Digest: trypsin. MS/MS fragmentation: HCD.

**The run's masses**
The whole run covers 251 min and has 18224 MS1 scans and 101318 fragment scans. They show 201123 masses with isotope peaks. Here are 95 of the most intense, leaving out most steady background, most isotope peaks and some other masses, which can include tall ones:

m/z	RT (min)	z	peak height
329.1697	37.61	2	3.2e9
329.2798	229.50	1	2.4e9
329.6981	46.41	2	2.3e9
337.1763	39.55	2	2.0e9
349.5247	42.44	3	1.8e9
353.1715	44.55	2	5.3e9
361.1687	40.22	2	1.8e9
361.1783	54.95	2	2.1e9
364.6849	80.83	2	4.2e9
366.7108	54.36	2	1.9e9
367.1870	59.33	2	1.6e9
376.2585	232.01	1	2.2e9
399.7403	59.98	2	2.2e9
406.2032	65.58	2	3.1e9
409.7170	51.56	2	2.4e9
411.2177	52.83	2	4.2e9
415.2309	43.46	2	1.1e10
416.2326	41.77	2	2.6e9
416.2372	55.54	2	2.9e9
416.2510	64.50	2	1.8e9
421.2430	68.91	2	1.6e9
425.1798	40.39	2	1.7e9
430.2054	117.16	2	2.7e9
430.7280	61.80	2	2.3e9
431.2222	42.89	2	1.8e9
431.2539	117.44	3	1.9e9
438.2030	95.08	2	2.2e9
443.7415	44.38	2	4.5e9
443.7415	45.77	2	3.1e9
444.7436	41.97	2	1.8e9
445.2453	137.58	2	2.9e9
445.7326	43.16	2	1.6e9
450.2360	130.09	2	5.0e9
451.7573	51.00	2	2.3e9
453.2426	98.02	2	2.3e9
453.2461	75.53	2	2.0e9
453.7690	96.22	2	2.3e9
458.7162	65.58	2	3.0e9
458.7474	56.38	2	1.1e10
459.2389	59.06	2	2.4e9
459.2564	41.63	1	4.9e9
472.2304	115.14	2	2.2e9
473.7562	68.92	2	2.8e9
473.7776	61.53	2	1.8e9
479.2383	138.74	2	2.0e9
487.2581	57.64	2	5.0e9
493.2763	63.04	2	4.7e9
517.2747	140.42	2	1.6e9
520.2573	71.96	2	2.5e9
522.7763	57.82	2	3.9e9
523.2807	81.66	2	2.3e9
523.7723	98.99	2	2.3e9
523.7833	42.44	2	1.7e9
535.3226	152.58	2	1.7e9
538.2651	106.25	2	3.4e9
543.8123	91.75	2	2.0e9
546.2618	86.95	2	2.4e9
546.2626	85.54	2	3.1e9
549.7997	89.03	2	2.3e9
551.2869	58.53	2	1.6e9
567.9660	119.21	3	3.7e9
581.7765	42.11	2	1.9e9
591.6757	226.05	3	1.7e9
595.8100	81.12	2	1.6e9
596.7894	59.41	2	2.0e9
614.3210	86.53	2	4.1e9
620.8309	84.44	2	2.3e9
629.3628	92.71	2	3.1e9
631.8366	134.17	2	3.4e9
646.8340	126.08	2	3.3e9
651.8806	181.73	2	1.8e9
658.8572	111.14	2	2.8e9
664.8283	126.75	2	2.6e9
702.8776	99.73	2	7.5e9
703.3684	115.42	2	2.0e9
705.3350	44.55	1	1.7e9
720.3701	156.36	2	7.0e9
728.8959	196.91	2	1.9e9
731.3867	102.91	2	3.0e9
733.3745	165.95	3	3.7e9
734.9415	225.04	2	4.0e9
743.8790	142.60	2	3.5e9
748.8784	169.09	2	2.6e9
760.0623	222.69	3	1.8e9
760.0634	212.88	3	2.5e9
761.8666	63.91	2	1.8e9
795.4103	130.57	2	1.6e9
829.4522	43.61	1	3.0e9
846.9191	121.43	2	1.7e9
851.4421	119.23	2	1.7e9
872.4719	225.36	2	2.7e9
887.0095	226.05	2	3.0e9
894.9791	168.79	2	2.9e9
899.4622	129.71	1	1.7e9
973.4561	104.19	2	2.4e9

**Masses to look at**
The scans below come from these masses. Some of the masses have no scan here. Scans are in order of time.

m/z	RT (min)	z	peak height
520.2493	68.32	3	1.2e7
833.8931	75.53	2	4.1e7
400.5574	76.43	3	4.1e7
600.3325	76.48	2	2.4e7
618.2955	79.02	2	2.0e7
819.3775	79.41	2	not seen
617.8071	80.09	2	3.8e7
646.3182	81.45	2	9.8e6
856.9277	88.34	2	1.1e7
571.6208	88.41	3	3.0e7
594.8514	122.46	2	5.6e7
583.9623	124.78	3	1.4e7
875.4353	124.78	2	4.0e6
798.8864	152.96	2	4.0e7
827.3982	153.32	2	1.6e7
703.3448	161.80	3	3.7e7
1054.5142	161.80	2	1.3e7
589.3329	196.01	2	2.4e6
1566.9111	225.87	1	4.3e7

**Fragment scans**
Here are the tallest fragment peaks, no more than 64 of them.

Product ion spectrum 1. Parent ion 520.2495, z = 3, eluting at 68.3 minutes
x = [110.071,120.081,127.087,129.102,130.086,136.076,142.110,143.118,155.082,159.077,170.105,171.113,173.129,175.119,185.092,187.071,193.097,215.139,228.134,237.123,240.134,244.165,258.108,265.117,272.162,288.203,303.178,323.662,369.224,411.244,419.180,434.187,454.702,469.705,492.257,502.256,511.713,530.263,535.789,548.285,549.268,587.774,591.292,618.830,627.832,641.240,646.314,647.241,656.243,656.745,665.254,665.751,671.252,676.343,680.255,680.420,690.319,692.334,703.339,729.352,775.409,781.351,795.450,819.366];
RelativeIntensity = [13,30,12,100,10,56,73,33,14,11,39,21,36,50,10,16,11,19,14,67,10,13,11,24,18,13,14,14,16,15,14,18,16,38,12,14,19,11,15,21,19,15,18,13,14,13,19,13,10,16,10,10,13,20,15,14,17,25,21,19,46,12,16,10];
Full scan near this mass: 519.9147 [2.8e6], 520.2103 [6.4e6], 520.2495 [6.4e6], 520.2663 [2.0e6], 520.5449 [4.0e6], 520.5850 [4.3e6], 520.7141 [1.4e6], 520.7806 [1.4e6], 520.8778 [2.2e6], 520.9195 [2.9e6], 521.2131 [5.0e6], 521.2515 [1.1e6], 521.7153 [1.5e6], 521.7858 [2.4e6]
Interpreted peaks:
ion	m/z
imm. Y	136.076
y1	175.119
b6	692.334
y7	703.339
y5	549.268
y6	646.314
b5	591.292
y6++	323.662
Best hit: RAYAETYGPTTGDR via the M+1 peak - very likely, 85%; something unlisted - long shot, 15%

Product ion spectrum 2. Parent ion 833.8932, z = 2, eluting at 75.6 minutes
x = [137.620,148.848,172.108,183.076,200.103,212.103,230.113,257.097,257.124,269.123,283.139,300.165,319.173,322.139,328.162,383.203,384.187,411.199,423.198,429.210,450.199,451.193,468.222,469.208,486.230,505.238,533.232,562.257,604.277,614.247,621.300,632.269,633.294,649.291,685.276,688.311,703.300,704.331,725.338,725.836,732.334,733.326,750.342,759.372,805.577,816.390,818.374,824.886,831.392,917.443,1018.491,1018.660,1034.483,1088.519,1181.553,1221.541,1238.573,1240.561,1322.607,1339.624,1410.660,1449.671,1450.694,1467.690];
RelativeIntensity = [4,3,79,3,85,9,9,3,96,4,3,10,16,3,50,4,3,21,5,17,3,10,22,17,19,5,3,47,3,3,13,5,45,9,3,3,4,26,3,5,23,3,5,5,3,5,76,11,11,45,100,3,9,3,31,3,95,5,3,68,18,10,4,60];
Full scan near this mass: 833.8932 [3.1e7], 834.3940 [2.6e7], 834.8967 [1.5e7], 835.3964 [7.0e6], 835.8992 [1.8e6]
Interpreted peaks:
ion	m/z
y11	1018.491
b3	257.124
y13	1238.573
b2	200.103
a2	172.108
y9	818.374
y14	1339.624
y16	1467.690
b4	328.162
y6	562.257
y7	633.294
y10	917.443
y12	1181.553
y8	704.331
b8-H2O	732.334
b6-H2O	468.222
b5-H2O	411.199
b6	486.230
y15	1410.660
b5	429.210
y3	319.173
a7	621.300
p-H2O++	824.886
b9-H2O	831.392
a4	300.165
y16-H2O	1449.671
int(GAT)	230.113
b7	649.291
int(GAT-H2O)	212.103
b11	1034.483
y5	505.238
b8	750.342
y16-NH3++	725.836
y13-NH3	1221.541
y14-NH3	1322.607
y16-H2O++	725.338
int(TGY)	322.139
Best hit: [+57.0215]-AAGATGYTVNAAGGEGSR - likely, 70%; something unlisted - long shot, 30%

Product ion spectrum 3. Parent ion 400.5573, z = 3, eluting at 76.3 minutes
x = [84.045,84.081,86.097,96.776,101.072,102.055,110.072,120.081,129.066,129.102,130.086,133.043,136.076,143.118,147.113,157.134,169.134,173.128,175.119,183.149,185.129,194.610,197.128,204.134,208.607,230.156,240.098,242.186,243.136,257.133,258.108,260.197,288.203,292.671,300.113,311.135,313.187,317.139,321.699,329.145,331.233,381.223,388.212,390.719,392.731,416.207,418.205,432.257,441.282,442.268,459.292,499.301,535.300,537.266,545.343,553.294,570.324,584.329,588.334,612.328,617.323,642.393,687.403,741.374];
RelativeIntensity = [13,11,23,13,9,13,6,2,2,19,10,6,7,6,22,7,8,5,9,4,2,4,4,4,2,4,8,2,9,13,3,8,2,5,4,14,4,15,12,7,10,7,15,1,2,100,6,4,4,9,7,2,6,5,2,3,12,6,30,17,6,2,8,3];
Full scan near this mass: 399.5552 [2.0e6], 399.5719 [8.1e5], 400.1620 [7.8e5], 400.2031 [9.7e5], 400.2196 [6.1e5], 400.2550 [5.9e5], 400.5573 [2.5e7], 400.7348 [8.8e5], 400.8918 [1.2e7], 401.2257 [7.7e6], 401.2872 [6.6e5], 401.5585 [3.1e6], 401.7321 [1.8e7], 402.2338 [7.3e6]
Interpreted peaks:
ion	m/z
b3	416.207
y5	588.334
imm. L/I	86.097
y1	147.113
y1-H2O	129.102
b5	612.328
a3	388.212
b2	317.139
int(EQA-H2O)	311.135
b4++	257.133
imm. E-H2O	84.045
imm. E	102.055
y5-H2O	570.324
imm. K-NH3	84.081
y3	331.233
y1-NH3	130.086
imm. Q	101.072
y8++	442.268
y2	260.197
int(EQ-H2O)	240.098
y6	687.403
int(VP-CO)	169.134
y4	459.292
int(EQA)	329.145
int(AL-CO)	157.134
a5	584.329
a1	133.043
int(VP)	197.128
b2-NH3	300.113
y4-H2O	441.282
int(QAL)	313.187
int(EQ)	258.108
b6	741.374
b3++	208.607
int(AL)	185.129
y2-H2O	242.186
y7++	392.731
Best hit: C[+57.0215]RVPVEQALK - near certain, 99%

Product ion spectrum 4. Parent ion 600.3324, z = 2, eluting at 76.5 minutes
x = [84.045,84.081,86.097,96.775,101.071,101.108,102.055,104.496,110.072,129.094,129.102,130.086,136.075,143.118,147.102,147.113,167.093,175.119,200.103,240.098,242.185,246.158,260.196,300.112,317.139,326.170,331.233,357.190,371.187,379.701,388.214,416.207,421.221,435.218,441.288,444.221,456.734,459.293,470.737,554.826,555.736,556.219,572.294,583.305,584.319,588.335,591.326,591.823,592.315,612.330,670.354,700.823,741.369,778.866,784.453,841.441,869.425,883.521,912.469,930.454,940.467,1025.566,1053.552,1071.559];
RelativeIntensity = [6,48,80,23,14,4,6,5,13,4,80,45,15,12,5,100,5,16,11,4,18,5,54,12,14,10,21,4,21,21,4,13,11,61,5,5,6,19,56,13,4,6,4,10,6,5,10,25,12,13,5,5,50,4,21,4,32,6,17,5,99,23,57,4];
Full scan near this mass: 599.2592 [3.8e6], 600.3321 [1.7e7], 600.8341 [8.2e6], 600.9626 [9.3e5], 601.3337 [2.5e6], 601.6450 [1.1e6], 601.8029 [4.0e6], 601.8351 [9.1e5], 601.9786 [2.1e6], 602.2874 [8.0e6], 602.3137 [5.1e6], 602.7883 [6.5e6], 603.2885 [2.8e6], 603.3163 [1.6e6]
Same neutral mass as scan 3, at another charge and at about the same time. Shared peaks include that scan's b3, b5, b6, y1, y2, y3, y4 and y5.
Interpreted peaks:
ion	m/z
y1	147.113
b8	940.467
y1-H2O	129.102
imm. L/I	86.097
b7++	435.218
b9	1053.552
b8++	470.737
y2	260.196
b6	741.369
imm. K-NH3	84.081
y1-NH3	130.086
b7	869.425
p-NH3++	591.823
y3	331.233
b6++	371.187
y7	784.453
y4	459.293
y2-H2O	242.185
a8	912.469
b2	317.139
imm. Q	101.071
b5	612.330
b3	416.207
b2-NH3	300.112
int(QA)	200.103
int(PVE)	326.170
p-H2O++	591.326
imm. E-H2O	84.045
imm. E	102.055
y8	883.521
y5	588.335
a3	388.214
imm. K	101.108
Best hit: C[+57.0215]RVPVEQALK - near certain, 99%

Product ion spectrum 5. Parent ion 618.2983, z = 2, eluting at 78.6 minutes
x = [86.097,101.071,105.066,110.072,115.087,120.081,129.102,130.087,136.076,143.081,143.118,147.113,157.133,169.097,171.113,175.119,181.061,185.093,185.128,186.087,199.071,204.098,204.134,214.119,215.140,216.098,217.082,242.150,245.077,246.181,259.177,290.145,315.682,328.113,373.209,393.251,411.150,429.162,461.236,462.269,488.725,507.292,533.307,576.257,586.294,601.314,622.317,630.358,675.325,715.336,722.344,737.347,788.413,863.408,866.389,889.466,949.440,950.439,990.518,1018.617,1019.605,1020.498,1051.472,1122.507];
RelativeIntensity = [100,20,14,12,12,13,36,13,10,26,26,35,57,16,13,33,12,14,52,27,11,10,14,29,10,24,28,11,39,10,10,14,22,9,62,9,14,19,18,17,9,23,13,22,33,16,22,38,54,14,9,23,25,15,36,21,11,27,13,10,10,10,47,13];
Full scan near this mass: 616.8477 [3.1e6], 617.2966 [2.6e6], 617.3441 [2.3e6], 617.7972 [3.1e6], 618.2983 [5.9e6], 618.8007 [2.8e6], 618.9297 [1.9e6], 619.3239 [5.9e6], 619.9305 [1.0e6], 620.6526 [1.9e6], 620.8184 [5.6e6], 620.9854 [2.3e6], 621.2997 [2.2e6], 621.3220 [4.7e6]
Interpreted peaks:
ion	m/z
imm. L/I	86.097
a2	157.133
b2	185.128
y9	1051.472
y1-H2O	129.102
y7	866.389
y1	147.113
y6	737.347
y4	507.292
y5	622.317
imm. Q	101.071
imm. F	120.081
y10	1122.507
y1-NH3	130.087
b3	242.150
y2	246.181
y8-H2O++	488.725
y3	393.251
Best hit: LAGQEDN[+0.9840]NFVK - very likely, 95%

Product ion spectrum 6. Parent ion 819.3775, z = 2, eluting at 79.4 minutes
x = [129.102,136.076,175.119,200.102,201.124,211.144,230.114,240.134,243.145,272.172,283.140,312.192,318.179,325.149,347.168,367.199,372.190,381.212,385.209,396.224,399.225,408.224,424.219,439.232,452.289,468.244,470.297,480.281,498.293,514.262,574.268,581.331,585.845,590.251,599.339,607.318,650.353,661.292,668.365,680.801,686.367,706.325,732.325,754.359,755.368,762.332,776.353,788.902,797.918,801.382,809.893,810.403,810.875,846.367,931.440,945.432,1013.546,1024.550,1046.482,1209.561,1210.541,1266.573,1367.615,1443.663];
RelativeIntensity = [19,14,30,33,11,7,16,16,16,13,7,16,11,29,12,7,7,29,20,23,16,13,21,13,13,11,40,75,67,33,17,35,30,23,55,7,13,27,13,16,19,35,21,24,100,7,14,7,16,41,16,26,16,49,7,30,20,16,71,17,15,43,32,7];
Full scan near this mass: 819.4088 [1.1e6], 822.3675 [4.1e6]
Interpreted peaks:
ion	m/z
y11	1046.482
y9	846.367
y13	1266.573
b3	200.102
y14	1367.615
y10	945.432
y1	175.119
y7	661.292
y6	590.251
y8	732.325
b7-H2O	574.268
y12	1209.561
p-NH3++	810.875
int(GAT)	230.114
imm. Y	136.076
y3	347.168
b5	372.190
Best hit: AAGATGYTVNAAGGEGS[+27.9949]R - very likely, 85%; something unlisted - long shot, 15%

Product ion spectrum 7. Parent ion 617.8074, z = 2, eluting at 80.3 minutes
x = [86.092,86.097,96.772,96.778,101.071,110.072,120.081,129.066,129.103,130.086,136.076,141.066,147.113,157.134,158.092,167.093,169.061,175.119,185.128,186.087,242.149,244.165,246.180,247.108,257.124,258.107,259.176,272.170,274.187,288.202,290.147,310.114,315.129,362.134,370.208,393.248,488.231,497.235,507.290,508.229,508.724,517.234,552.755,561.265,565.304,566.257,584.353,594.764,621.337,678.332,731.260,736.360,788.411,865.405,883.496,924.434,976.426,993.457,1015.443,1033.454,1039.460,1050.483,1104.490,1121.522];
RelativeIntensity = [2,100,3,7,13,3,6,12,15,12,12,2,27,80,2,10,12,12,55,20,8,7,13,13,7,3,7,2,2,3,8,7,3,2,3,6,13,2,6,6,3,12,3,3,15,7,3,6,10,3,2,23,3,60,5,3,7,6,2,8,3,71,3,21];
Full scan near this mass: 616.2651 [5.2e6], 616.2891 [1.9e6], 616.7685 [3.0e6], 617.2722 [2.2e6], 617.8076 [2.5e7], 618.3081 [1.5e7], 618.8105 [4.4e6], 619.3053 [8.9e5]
Against scan 5, this peptide measures about 0.98 Da lighter. Recurring here: that scan's b2, b3, y1, y2, y3 and y4. Shifted by that mass: scan 5's y5 to 621.337, y6 to 736.360, y7 to 865.405, y9 to 1050.483, y10 to 1121.522.
Interpreted peaks:
ion	m/z
imm. L/I	86.097
a2	157.134
y9	1050.483
y7	865.405
b2	185.128
y1	147.113
y6	736.360
y10	1121.522
int(GQ)	186.087
y1-H2O	129.103
imm. Q	101.071
y2	246.180
y8-H2O++	488.231
y1-NH3	130.086
y9-NH3++	517.234
int(AG)	129.066
y5	621.337
y9-NH3	1033.454
b3	242.149
y8-NH3	976.426
int(AGQ)	257.124
y3	393.248
y8	993.457
y4	507.290
imm. F	120.081
y10-NH3	1104.490
b4	370.208
int(QE)	258.107
y10-NH3++	552.755
y10++	561.265
int(GQE)	315.129
y8++	497.235
int(GQ-CO)	158.092
Best hit: LAGQEDNNFVK - near certain, 99%

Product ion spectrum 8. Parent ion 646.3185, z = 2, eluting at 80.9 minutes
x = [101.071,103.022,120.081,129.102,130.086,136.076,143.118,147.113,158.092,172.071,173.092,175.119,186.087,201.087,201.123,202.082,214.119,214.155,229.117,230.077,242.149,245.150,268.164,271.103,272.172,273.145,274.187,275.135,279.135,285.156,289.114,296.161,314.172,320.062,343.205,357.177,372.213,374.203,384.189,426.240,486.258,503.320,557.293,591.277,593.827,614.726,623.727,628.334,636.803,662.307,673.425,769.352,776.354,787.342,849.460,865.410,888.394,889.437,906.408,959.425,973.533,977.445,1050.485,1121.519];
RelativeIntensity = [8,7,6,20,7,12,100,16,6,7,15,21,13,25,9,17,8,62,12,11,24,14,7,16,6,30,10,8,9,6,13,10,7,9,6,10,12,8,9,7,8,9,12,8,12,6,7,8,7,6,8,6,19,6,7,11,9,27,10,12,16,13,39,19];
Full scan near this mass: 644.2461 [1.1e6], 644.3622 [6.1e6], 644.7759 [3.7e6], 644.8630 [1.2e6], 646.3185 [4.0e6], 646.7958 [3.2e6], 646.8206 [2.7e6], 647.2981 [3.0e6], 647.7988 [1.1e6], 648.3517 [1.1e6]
Interpreted peaks:
ion	m/z
a1	143.118
a2	214.155
y9	1050.485
b2	242.149
y1-H2O	129.102
y10	1121.519
y1	147.113
y7	865.410
imm. Q	101.071
y1-NH3	130.086
imm. F	120.081
Best hit: [+57.0215]-LAGQEDNNFVK - long shot, 35%; something unlisted - likely, 65%

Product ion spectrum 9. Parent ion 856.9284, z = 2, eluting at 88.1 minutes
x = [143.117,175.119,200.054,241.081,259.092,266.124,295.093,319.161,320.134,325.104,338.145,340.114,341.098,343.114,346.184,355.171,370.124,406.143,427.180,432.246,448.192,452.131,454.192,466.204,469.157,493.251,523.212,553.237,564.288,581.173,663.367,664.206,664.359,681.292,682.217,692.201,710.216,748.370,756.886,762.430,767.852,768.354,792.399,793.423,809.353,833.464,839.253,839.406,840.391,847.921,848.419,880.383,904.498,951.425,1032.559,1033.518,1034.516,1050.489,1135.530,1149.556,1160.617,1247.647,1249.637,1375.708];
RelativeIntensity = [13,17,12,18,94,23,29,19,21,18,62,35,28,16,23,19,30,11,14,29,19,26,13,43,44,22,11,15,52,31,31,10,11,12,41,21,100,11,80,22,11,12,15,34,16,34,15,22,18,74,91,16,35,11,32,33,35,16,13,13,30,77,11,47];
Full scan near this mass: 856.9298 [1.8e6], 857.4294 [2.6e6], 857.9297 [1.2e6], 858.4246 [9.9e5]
Interpreted peaks: none made
Best hit: no reliable match

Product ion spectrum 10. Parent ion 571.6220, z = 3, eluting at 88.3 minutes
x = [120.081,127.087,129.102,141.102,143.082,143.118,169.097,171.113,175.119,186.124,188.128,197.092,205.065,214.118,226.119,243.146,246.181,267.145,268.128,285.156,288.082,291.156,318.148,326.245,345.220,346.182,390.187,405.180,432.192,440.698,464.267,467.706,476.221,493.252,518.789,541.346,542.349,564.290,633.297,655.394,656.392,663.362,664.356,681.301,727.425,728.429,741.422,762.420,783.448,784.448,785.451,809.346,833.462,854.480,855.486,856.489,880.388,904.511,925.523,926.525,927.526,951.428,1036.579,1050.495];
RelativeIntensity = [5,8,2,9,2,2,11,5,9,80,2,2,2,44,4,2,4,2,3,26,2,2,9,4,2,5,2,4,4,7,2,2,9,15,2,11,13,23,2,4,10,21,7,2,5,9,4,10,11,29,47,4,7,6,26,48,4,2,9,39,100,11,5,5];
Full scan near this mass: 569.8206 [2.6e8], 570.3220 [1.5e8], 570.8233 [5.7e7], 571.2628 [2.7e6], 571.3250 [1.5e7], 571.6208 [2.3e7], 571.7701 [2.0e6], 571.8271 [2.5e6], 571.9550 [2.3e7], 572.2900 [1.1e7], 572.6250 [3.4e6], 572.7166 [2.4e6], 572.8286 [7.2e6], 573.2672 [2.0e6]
Interpreted peaks:
ion	m/z
y5	564.290
y6	663.362
y4	493.252
b9	951.428
y7	762.420
y1	175.119
b9++	476.221
y8	833.462
b8++	440.698
b10	1050.495
imm. F	120.081
y3	346.182
b8	880.388
b7++	405.180
b8-NH3++	432.192
b7	809.346
b9-NH3++	467.706
y9	904.511
b6	681.301
Best hit: [+57.0215]-EAHASQQAAVVAFGNR - toss-up, 50%; EAH[+57.0215]ASQQAAVVAFGNR - long shot, 15%; something unlisted - long shot, 35%
The peaks do not settle the modification site.

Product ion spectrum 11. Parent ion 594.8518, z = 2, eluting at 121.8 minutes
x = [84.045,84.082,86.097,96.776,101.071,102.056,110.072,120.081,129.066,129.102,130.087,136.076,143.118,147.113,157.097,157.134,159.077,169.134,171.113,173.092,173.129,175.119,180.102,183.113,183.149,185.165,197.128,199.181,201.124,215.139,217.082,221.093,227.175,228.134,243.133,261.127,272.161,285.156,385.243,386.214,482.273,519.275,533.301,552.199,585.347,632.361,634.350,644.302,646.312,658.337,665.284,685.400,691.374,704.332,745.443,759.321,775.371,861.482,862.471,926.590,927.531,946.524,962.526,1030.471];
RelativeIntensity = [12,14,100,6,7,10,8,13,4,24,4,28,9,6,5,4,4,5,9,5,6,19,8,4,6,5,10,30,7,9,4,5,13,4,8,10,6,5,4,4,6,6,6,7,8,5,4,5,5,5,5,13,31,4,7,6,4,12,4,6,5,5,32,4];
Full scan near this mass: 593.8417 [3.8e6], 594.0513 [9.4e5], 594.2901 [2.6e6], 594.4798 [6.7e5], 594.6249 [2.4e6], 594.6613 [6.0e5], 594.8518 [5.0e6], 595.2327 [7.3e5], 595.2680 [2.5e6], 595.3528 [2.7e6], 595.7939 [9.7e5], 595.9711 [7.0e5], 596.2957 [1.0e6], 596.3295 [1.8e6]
Interpreted peaks:
ion	m/z
imm. L/I	86.097
y10	962.526
y7	691.374
a2	199.181
b2	227.175
y9	861.482
y5	533.301
int(ITG)	272.161
int(GIG)	228.134
b4	385.243
y6	634.350
Best hit: LITGIGTSLSGR[+14.0157] - long shot, 30%; something unlisted - likely, 70%

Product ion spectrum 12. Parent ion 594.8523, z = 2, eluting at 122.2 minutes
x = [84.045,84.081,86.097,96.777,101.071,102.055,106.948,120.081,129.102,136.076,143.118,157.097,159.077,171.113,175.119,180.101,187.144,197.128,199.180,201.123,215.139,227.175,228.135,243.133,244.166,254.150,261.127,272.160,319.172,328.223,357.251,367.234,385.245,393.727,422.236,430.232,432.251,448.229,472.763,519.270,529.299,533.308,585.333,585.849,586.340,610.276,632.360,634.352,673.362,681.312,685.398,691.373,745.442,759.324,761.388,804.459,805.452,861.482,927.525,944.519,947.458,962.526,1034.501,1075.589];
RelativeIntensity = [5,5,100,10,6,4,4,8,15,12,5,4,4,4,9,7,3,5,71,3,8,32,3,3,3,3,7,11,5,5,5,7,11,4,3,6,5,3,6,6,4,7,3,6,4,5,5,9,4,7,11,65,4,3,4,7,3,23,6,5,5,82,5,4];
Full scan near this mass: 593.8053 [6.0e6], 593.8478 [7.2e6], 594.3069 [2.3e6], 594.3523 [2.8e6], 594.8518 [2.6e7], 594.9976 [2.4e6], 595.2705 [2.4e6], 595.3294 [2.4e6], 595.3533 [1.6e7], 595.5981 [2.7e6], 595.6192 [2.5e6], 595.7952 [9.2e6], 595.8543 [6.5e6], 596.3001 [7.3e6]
Interpreted peaks: none made
Best hit: unknown

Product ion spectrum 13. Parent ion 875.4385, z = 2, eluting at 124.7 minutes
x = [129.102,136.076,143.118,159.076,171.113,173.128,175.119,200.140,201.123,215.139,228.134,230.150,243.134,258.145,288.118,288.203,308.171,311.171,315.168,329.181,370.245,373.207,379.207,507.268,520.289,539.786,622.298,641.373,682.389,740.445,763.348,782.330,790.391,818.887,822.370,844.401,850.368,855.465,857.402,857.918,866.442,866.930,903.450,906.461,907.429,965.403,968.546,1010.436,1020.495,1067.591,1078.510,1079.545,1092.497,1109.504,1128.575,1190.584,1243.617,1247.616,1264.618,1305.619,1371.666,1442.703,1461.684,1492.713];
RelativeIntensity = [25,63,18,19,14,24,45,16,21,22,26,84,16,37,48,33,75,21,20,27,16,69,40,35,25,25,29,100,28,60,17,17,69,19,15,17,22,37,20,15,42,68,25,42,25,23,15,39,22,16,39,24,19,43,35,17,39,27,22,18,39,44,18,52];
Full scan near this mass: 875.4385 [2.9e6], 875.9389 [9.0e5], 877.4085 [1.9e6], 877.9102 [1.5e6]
Interpreted peaks:
ion	m/z
y6	641.373
b3	308.171
y14++	790.391
p-NH3++	866.930
y7	740.445
y1	175.119
y13	1442.703
b10	1109.504
p-H2O++	866.442
b4	379.207
y11	1243.617
y12	1371.666
b9	1010.436
y8	855.465
b5	507.268
y10	1128.575
b6	622.298
int(LN)	228.134
b10-NH3	1092.497
y15++	818.887
a2	143.118
b7	782.330
int(LN-CO)	200.140
y9	968.546
b2	171.113
Best hit: LGHAQDC[+57.0215]LDVPALNAR - near certain, 99%

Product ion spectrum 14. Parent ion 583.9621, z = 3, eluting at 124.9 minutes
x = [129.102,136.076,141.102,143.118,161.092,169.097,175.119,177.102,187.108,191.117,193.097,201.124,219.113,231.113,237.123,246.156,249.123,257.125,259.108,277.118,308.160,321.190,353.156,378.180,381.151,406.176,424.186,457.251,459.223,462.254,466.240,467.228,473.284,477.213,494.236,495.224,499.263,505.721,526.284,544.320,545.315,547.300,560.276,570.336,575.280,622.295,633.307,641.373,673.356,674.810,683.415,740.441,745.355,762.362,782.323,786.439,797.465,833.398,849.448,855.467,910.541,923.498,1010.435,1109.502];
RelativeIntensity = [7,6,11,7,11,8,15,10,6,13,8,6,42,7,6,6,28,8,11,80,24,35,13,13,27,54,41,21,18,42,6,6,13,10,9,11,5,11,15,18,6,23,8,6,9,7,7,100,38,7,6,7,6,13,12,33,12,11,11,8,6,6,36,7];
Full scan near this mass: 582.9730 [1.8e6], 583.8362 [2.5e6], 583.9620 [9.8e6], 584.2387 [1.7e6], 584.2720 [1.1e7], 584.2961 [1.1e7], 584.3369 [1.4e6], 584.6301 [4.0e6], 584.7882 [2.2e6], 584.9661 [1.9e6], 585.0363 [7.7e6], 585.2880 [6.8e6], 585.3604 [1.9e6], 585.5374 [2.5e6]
The same neutral mass as scan 13, at another charge and at about the same time. Shared peaks include scan 13's b6, b7, b9, b10, y1, y6, y7 and y8.
Interpreted peaks:
ion	m/z
y6	641.373
b9	1010.435
y6++	321.190
y5	544.320
y1	175.119
y4	473.284
b7	782.323
b9++	505.721
y8	855.467
b10	1109.502
y7	740.441
b6	622.295
a2	143.118
y2	246.156
Best hit: LGHAQDC[+57.0215]LDVPALNAR - near certain, 98%

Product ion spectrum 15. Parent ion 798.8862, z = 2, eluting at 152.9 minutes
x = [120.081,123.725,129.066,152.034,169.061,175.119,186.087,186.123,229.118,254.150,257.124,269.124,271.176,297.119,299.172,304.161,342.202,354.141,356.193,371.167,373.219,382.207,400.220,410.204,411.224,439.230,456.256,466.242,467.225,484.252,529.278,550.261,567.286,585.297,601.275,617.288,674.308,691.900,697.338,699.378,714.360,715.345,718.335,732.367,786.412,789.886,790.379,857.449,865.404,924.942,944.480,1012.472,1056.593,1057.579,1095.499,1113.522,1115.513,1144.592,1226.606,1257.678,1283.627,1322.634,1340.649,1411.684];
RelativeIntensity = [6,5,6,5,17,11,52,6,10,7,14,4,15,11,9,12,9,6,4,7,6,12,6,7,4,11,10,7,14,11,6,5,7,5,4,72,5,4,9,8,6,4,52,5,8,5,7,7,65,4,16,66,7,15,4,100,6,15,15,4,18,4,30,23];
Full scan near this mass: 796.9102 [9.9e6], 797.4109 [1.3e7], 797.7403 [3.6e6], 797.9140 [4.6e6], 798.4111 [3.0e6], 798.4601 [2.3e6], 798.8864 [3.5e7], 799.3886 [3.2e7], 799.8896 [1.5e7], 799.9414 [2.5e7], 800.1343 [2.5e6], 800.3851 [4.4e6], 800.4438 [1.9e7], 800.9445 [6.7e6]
Interpreted peaks:
ion	m/z
y9	1113.522
y5	617.288
y8	1012.472
y7	865.404
b2	186.087
y6	718.335
y12	1340.649
y13	1411.684
y11	1283.627
b2-NH3	169.061
y10	1226.606
b6-NH3	467.225
b3	257.124
y2	304.161
y1	175.119
b6	484.252
b4-NH3	297.119
a6	456.256
int(AGGL)	299.172
y13-H2O++	697.338
b6-H2O	466.242
p-NH3++	790.379
b7-H2O	567.286
b5	371.167
int(AG)	129.066
imm. F	120.081
b8-H2O	714.360
b5-NH3	354.141
b7	585.297
p-H2O++	789.886
b8	732.367
b8-NH3	715.345
y12-H2O	1322.634
Best hit: GQAGGLTFFTPSEER - near certain, 99%

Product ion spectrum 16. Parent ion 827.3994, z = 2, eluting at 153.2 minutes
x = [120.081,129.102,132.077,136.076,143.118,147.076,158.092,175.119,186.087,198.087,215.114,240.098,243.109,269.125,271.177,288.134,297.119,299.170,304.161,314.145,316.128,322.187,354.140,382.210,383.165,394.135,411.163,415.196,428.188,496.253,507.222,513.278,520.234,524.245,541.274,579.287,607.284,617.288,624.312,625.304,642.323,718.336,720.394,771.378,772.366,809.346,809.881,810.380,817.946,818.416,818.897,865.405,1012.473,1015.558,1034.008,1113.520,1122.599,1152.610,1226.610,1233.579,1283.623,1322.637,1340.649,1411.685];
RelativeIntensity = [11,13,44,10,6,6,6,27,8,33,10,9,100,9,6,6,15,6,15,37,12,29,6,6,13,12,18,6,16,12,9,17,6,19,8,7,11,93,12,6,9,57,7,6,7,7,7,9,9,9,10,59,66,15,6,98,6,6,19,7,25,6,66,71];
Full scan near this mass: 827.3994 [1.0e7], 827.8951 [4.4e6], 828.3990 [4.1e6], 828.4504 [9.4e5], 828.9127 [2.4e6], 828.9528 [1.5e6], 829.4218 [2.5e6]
Against scan 15, the neutral mass is about 57.03 Da heavier. The peaks in common include scan 15's y6, y7, y8, y9, y10, y11, y12 and y13. Shifted by that mass: scan 15's b2 to 243.109, b3 to 314.145, b5 to 428.188, b6 to 541.274, b7 to 642.323.
Interpreted peaks:
ion	m/z
b2	243.109
y9	1113.520
y5	617.288
y13	1411.685
y12	1340.649
y8	1012.473
y7	865.405
y6	718.336
b3	314.145
y1	175.119
y11	1283.623
y10	1226.610
b6-NH3	524.245
b5-NH3	411.163
a6	513.278
b5	428.188
y2	304.161
b3-NH3	297.119
b7-H2O	624.312
imm. F	120.081
a2	215.114
b7	642.323
b6	541.274
int(AGG)	186.087
b8-NH3	772.366
y3-H2O	415.196
b8-H2O	771.378
y1-NH3	158.092
b4-NH3	354.140
int(AGGL)	299.170
y12-H2O	1322.637
y4	520.234
Best hit: [+57.0215]-GQAGGLTFFTPSEER - toss-up, 50%; something unlisted - toss-up, 50%

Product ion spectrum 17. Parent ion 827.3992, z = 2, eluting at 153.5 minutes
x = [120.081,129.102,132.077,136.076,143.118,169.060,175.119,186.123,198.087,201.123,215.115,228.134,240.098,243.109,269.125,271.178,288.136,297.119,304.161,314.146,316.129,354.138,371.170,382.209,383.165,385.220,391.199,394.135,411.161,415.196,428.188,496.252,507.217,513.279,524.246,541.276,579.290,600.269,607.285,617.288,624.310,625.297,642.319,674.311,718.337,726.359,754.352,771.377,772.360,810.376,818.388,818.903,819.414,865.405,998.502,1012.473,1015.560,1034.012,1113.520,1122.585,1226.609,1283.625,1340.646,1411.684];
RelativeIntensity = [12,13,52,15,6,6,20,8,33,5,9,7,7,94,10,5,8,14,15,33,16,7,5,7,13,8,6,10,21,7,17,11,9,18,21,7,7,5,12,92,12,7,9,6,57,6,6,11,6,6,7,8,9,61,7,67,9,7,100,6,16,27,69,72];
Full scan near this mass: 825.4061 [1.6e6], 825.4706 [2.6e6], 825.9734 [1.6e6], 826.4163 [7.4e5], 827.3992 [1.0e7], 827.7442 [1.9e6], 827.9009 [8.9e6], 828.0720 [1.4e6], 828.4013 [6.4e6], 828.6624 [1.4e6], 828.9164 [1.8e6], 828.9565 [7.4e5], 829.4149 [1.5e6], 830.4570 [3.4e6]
Interpreted peaks:
ion	m/z
y9	1113.520
b2	243.109
y5	617.288
y13	1411.684
y12	1340.646
y8	1012.473
y7	865.405
y6	718.337
b3	314.146
y11	1283.625
b6-NH3	524.246
b5-NH3	411.161
y1	175.119
a6	513.279
b5	428.188
y10	1226.609
y2	304.161
b3-NH3	297.119
imm. F	120.081
b7-H2O	624.310
b8-H2O	771.377
b7	642.319
a2	215.115
b6	541.276
y3-H2O	415.196
b4-NH3	354.138
p-H2O++	818.388
b7-NH3	625.297
int(GGL)	228.134
b8-NH3	772.360
b4	371.170
Best hit: [+57.0215]-GQAGGLTFFTPSEER - toss-up, 40%; something unlisted - toss-up, 60%

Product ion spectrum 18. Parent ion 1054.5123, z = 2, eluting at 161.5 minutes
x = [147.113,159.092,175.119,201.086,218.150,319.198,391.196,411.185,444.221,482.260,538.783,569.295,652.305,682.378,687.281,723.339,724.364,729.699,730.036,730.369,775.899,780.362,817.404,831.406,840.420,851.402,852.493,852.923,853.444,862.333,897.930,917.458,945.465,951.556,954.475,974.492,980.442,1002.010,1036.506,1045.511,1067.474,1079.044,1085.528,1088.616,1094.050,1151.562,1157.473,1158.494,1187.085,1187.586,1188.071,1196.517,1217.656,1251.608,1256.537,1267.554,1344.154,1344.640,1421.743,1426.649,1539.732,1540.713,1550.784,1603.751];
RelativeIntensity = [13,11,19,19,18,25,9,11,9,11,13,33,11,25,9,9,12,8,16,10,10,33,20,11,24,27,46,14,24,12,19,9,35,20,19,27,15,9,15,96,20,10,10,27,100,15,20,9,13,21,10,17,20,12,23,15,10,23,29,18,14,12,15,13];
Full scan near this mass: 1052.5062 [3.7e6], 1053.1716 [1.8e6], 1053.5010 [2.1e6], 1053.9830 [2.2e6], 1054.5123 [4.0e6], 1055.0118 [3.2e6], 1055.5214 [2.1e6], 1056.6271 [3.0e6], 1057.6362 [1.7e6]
Interpreted peaks:
ion	m/z
p-H2O++	1045.511
y8	852.493
y17-H2O++	945.465
y5	569.295
y13	1421.743
y10	1088.616
y3	319.198
y6	682.378
y15++	840.420
b11	1256.537
y9	951.556
y11	1217.656
b10	1157.473
y17++	954.475
y16++	897.930
b2	201.086
b13	1426.649
y2	218.150
y14	1550.784
b14	1539.732
y1	147.113
y4	482.260
b4-H2O	411.185
y15-H2O++	831.406
y14++	775.899
b6	687.281
Best hit: EALDEEGFEHVGIISYTAK - near certain, 99%

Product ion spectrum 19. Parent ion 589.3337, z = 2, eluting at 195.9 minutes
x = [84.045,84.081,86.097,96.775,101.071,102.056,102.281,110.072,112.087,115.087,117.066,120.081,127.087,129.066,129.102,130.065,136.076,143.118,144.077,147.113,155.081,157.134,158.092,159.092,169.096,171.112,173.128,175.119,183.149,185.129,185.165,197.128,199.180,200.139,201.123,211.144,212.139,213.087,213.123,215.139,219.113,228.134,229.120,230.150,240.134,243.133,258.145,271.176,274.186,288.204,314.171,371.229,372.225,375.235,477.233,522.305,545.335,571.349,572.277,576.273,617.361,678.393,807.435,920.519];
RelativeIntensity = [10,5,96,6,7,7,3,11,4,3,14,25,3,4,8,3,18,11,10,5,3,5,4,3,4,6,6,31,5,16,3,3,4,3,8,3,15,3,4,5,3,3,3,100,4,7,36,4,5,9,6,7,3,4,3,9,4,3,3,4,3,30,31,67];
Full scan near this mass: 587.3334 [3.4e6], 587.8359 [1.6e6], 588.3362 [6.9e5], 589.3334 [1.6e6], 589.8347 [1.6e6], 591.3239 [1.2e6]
Interpreted peaks:
ion	m/z
a2	230.150
imm. L/I	86.097
y8	920.519
b2	258.145
y7	807.435
y1	175.119
y6	678.393
imm. F	120.081
a1	117.066
imm. E-H2O	84.045
y2	288.204
y4	522.305
int(SL)	201.123
b3	371.229
int(LE)	243.133
imm. E	102.056
int(SL-CO)	173.128
int(LE-CO)	215.139
y1-NH3	158.092
b2-H2O	240.134
y3	375.235
imm. R-NH3	112.087
y2-NH3	271.176
Best hit: [+57.0215]-SILEGVFSLR - likely, 65%; something unlisted - long shot, 35%

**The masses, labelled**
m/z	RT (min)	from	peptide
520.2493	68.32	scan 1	RAYAETYGPTTGDR via the M+1 peak
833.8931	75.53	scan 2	[+57.0215]-AAGATGYTVNAAGGEGSR (uncertain)
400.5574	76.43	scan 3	C[+57.0215]RVPVEQALK
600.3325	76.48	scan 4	C[+57.0215]RVPVEQALK
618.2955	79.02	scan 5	LAGQEDN[+0.9840]NFVK
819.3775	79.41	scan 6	AAGATGYTVNAAGGEGS[+27.9949]R
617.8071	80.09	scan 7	LAGQEDNNFVK
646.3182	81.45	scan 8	[+57.0215]-LAGQEDNNFVK (only a guess)
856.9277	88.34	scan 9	not assigned
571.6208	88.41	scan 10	[+57.0215]-EAHASQQAAVVAFGNR (uncertain)
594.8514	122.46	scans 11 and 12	LITGIGTSLSGR[+14.0157] (only a guess)
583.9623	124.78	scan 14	LGHAQDC[+57.0215]LDVPALNAR
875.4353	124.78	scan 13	LGHAQDC[+57.0215]LDVPALNAR
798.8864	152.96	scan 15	GQAGGLTFFTPSEER
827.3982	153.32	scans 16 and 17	[+57.0215]-GQAGGLTFFTPSEER (uncertain)
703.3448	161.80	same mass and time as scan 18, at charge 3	EALDEEGFEHVGIISYTAK
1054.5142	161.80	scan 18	EALDEEGFEHVGIISYTAK
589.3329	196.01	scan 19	[+57.0215]-SILEGVFSLR (uncertain)
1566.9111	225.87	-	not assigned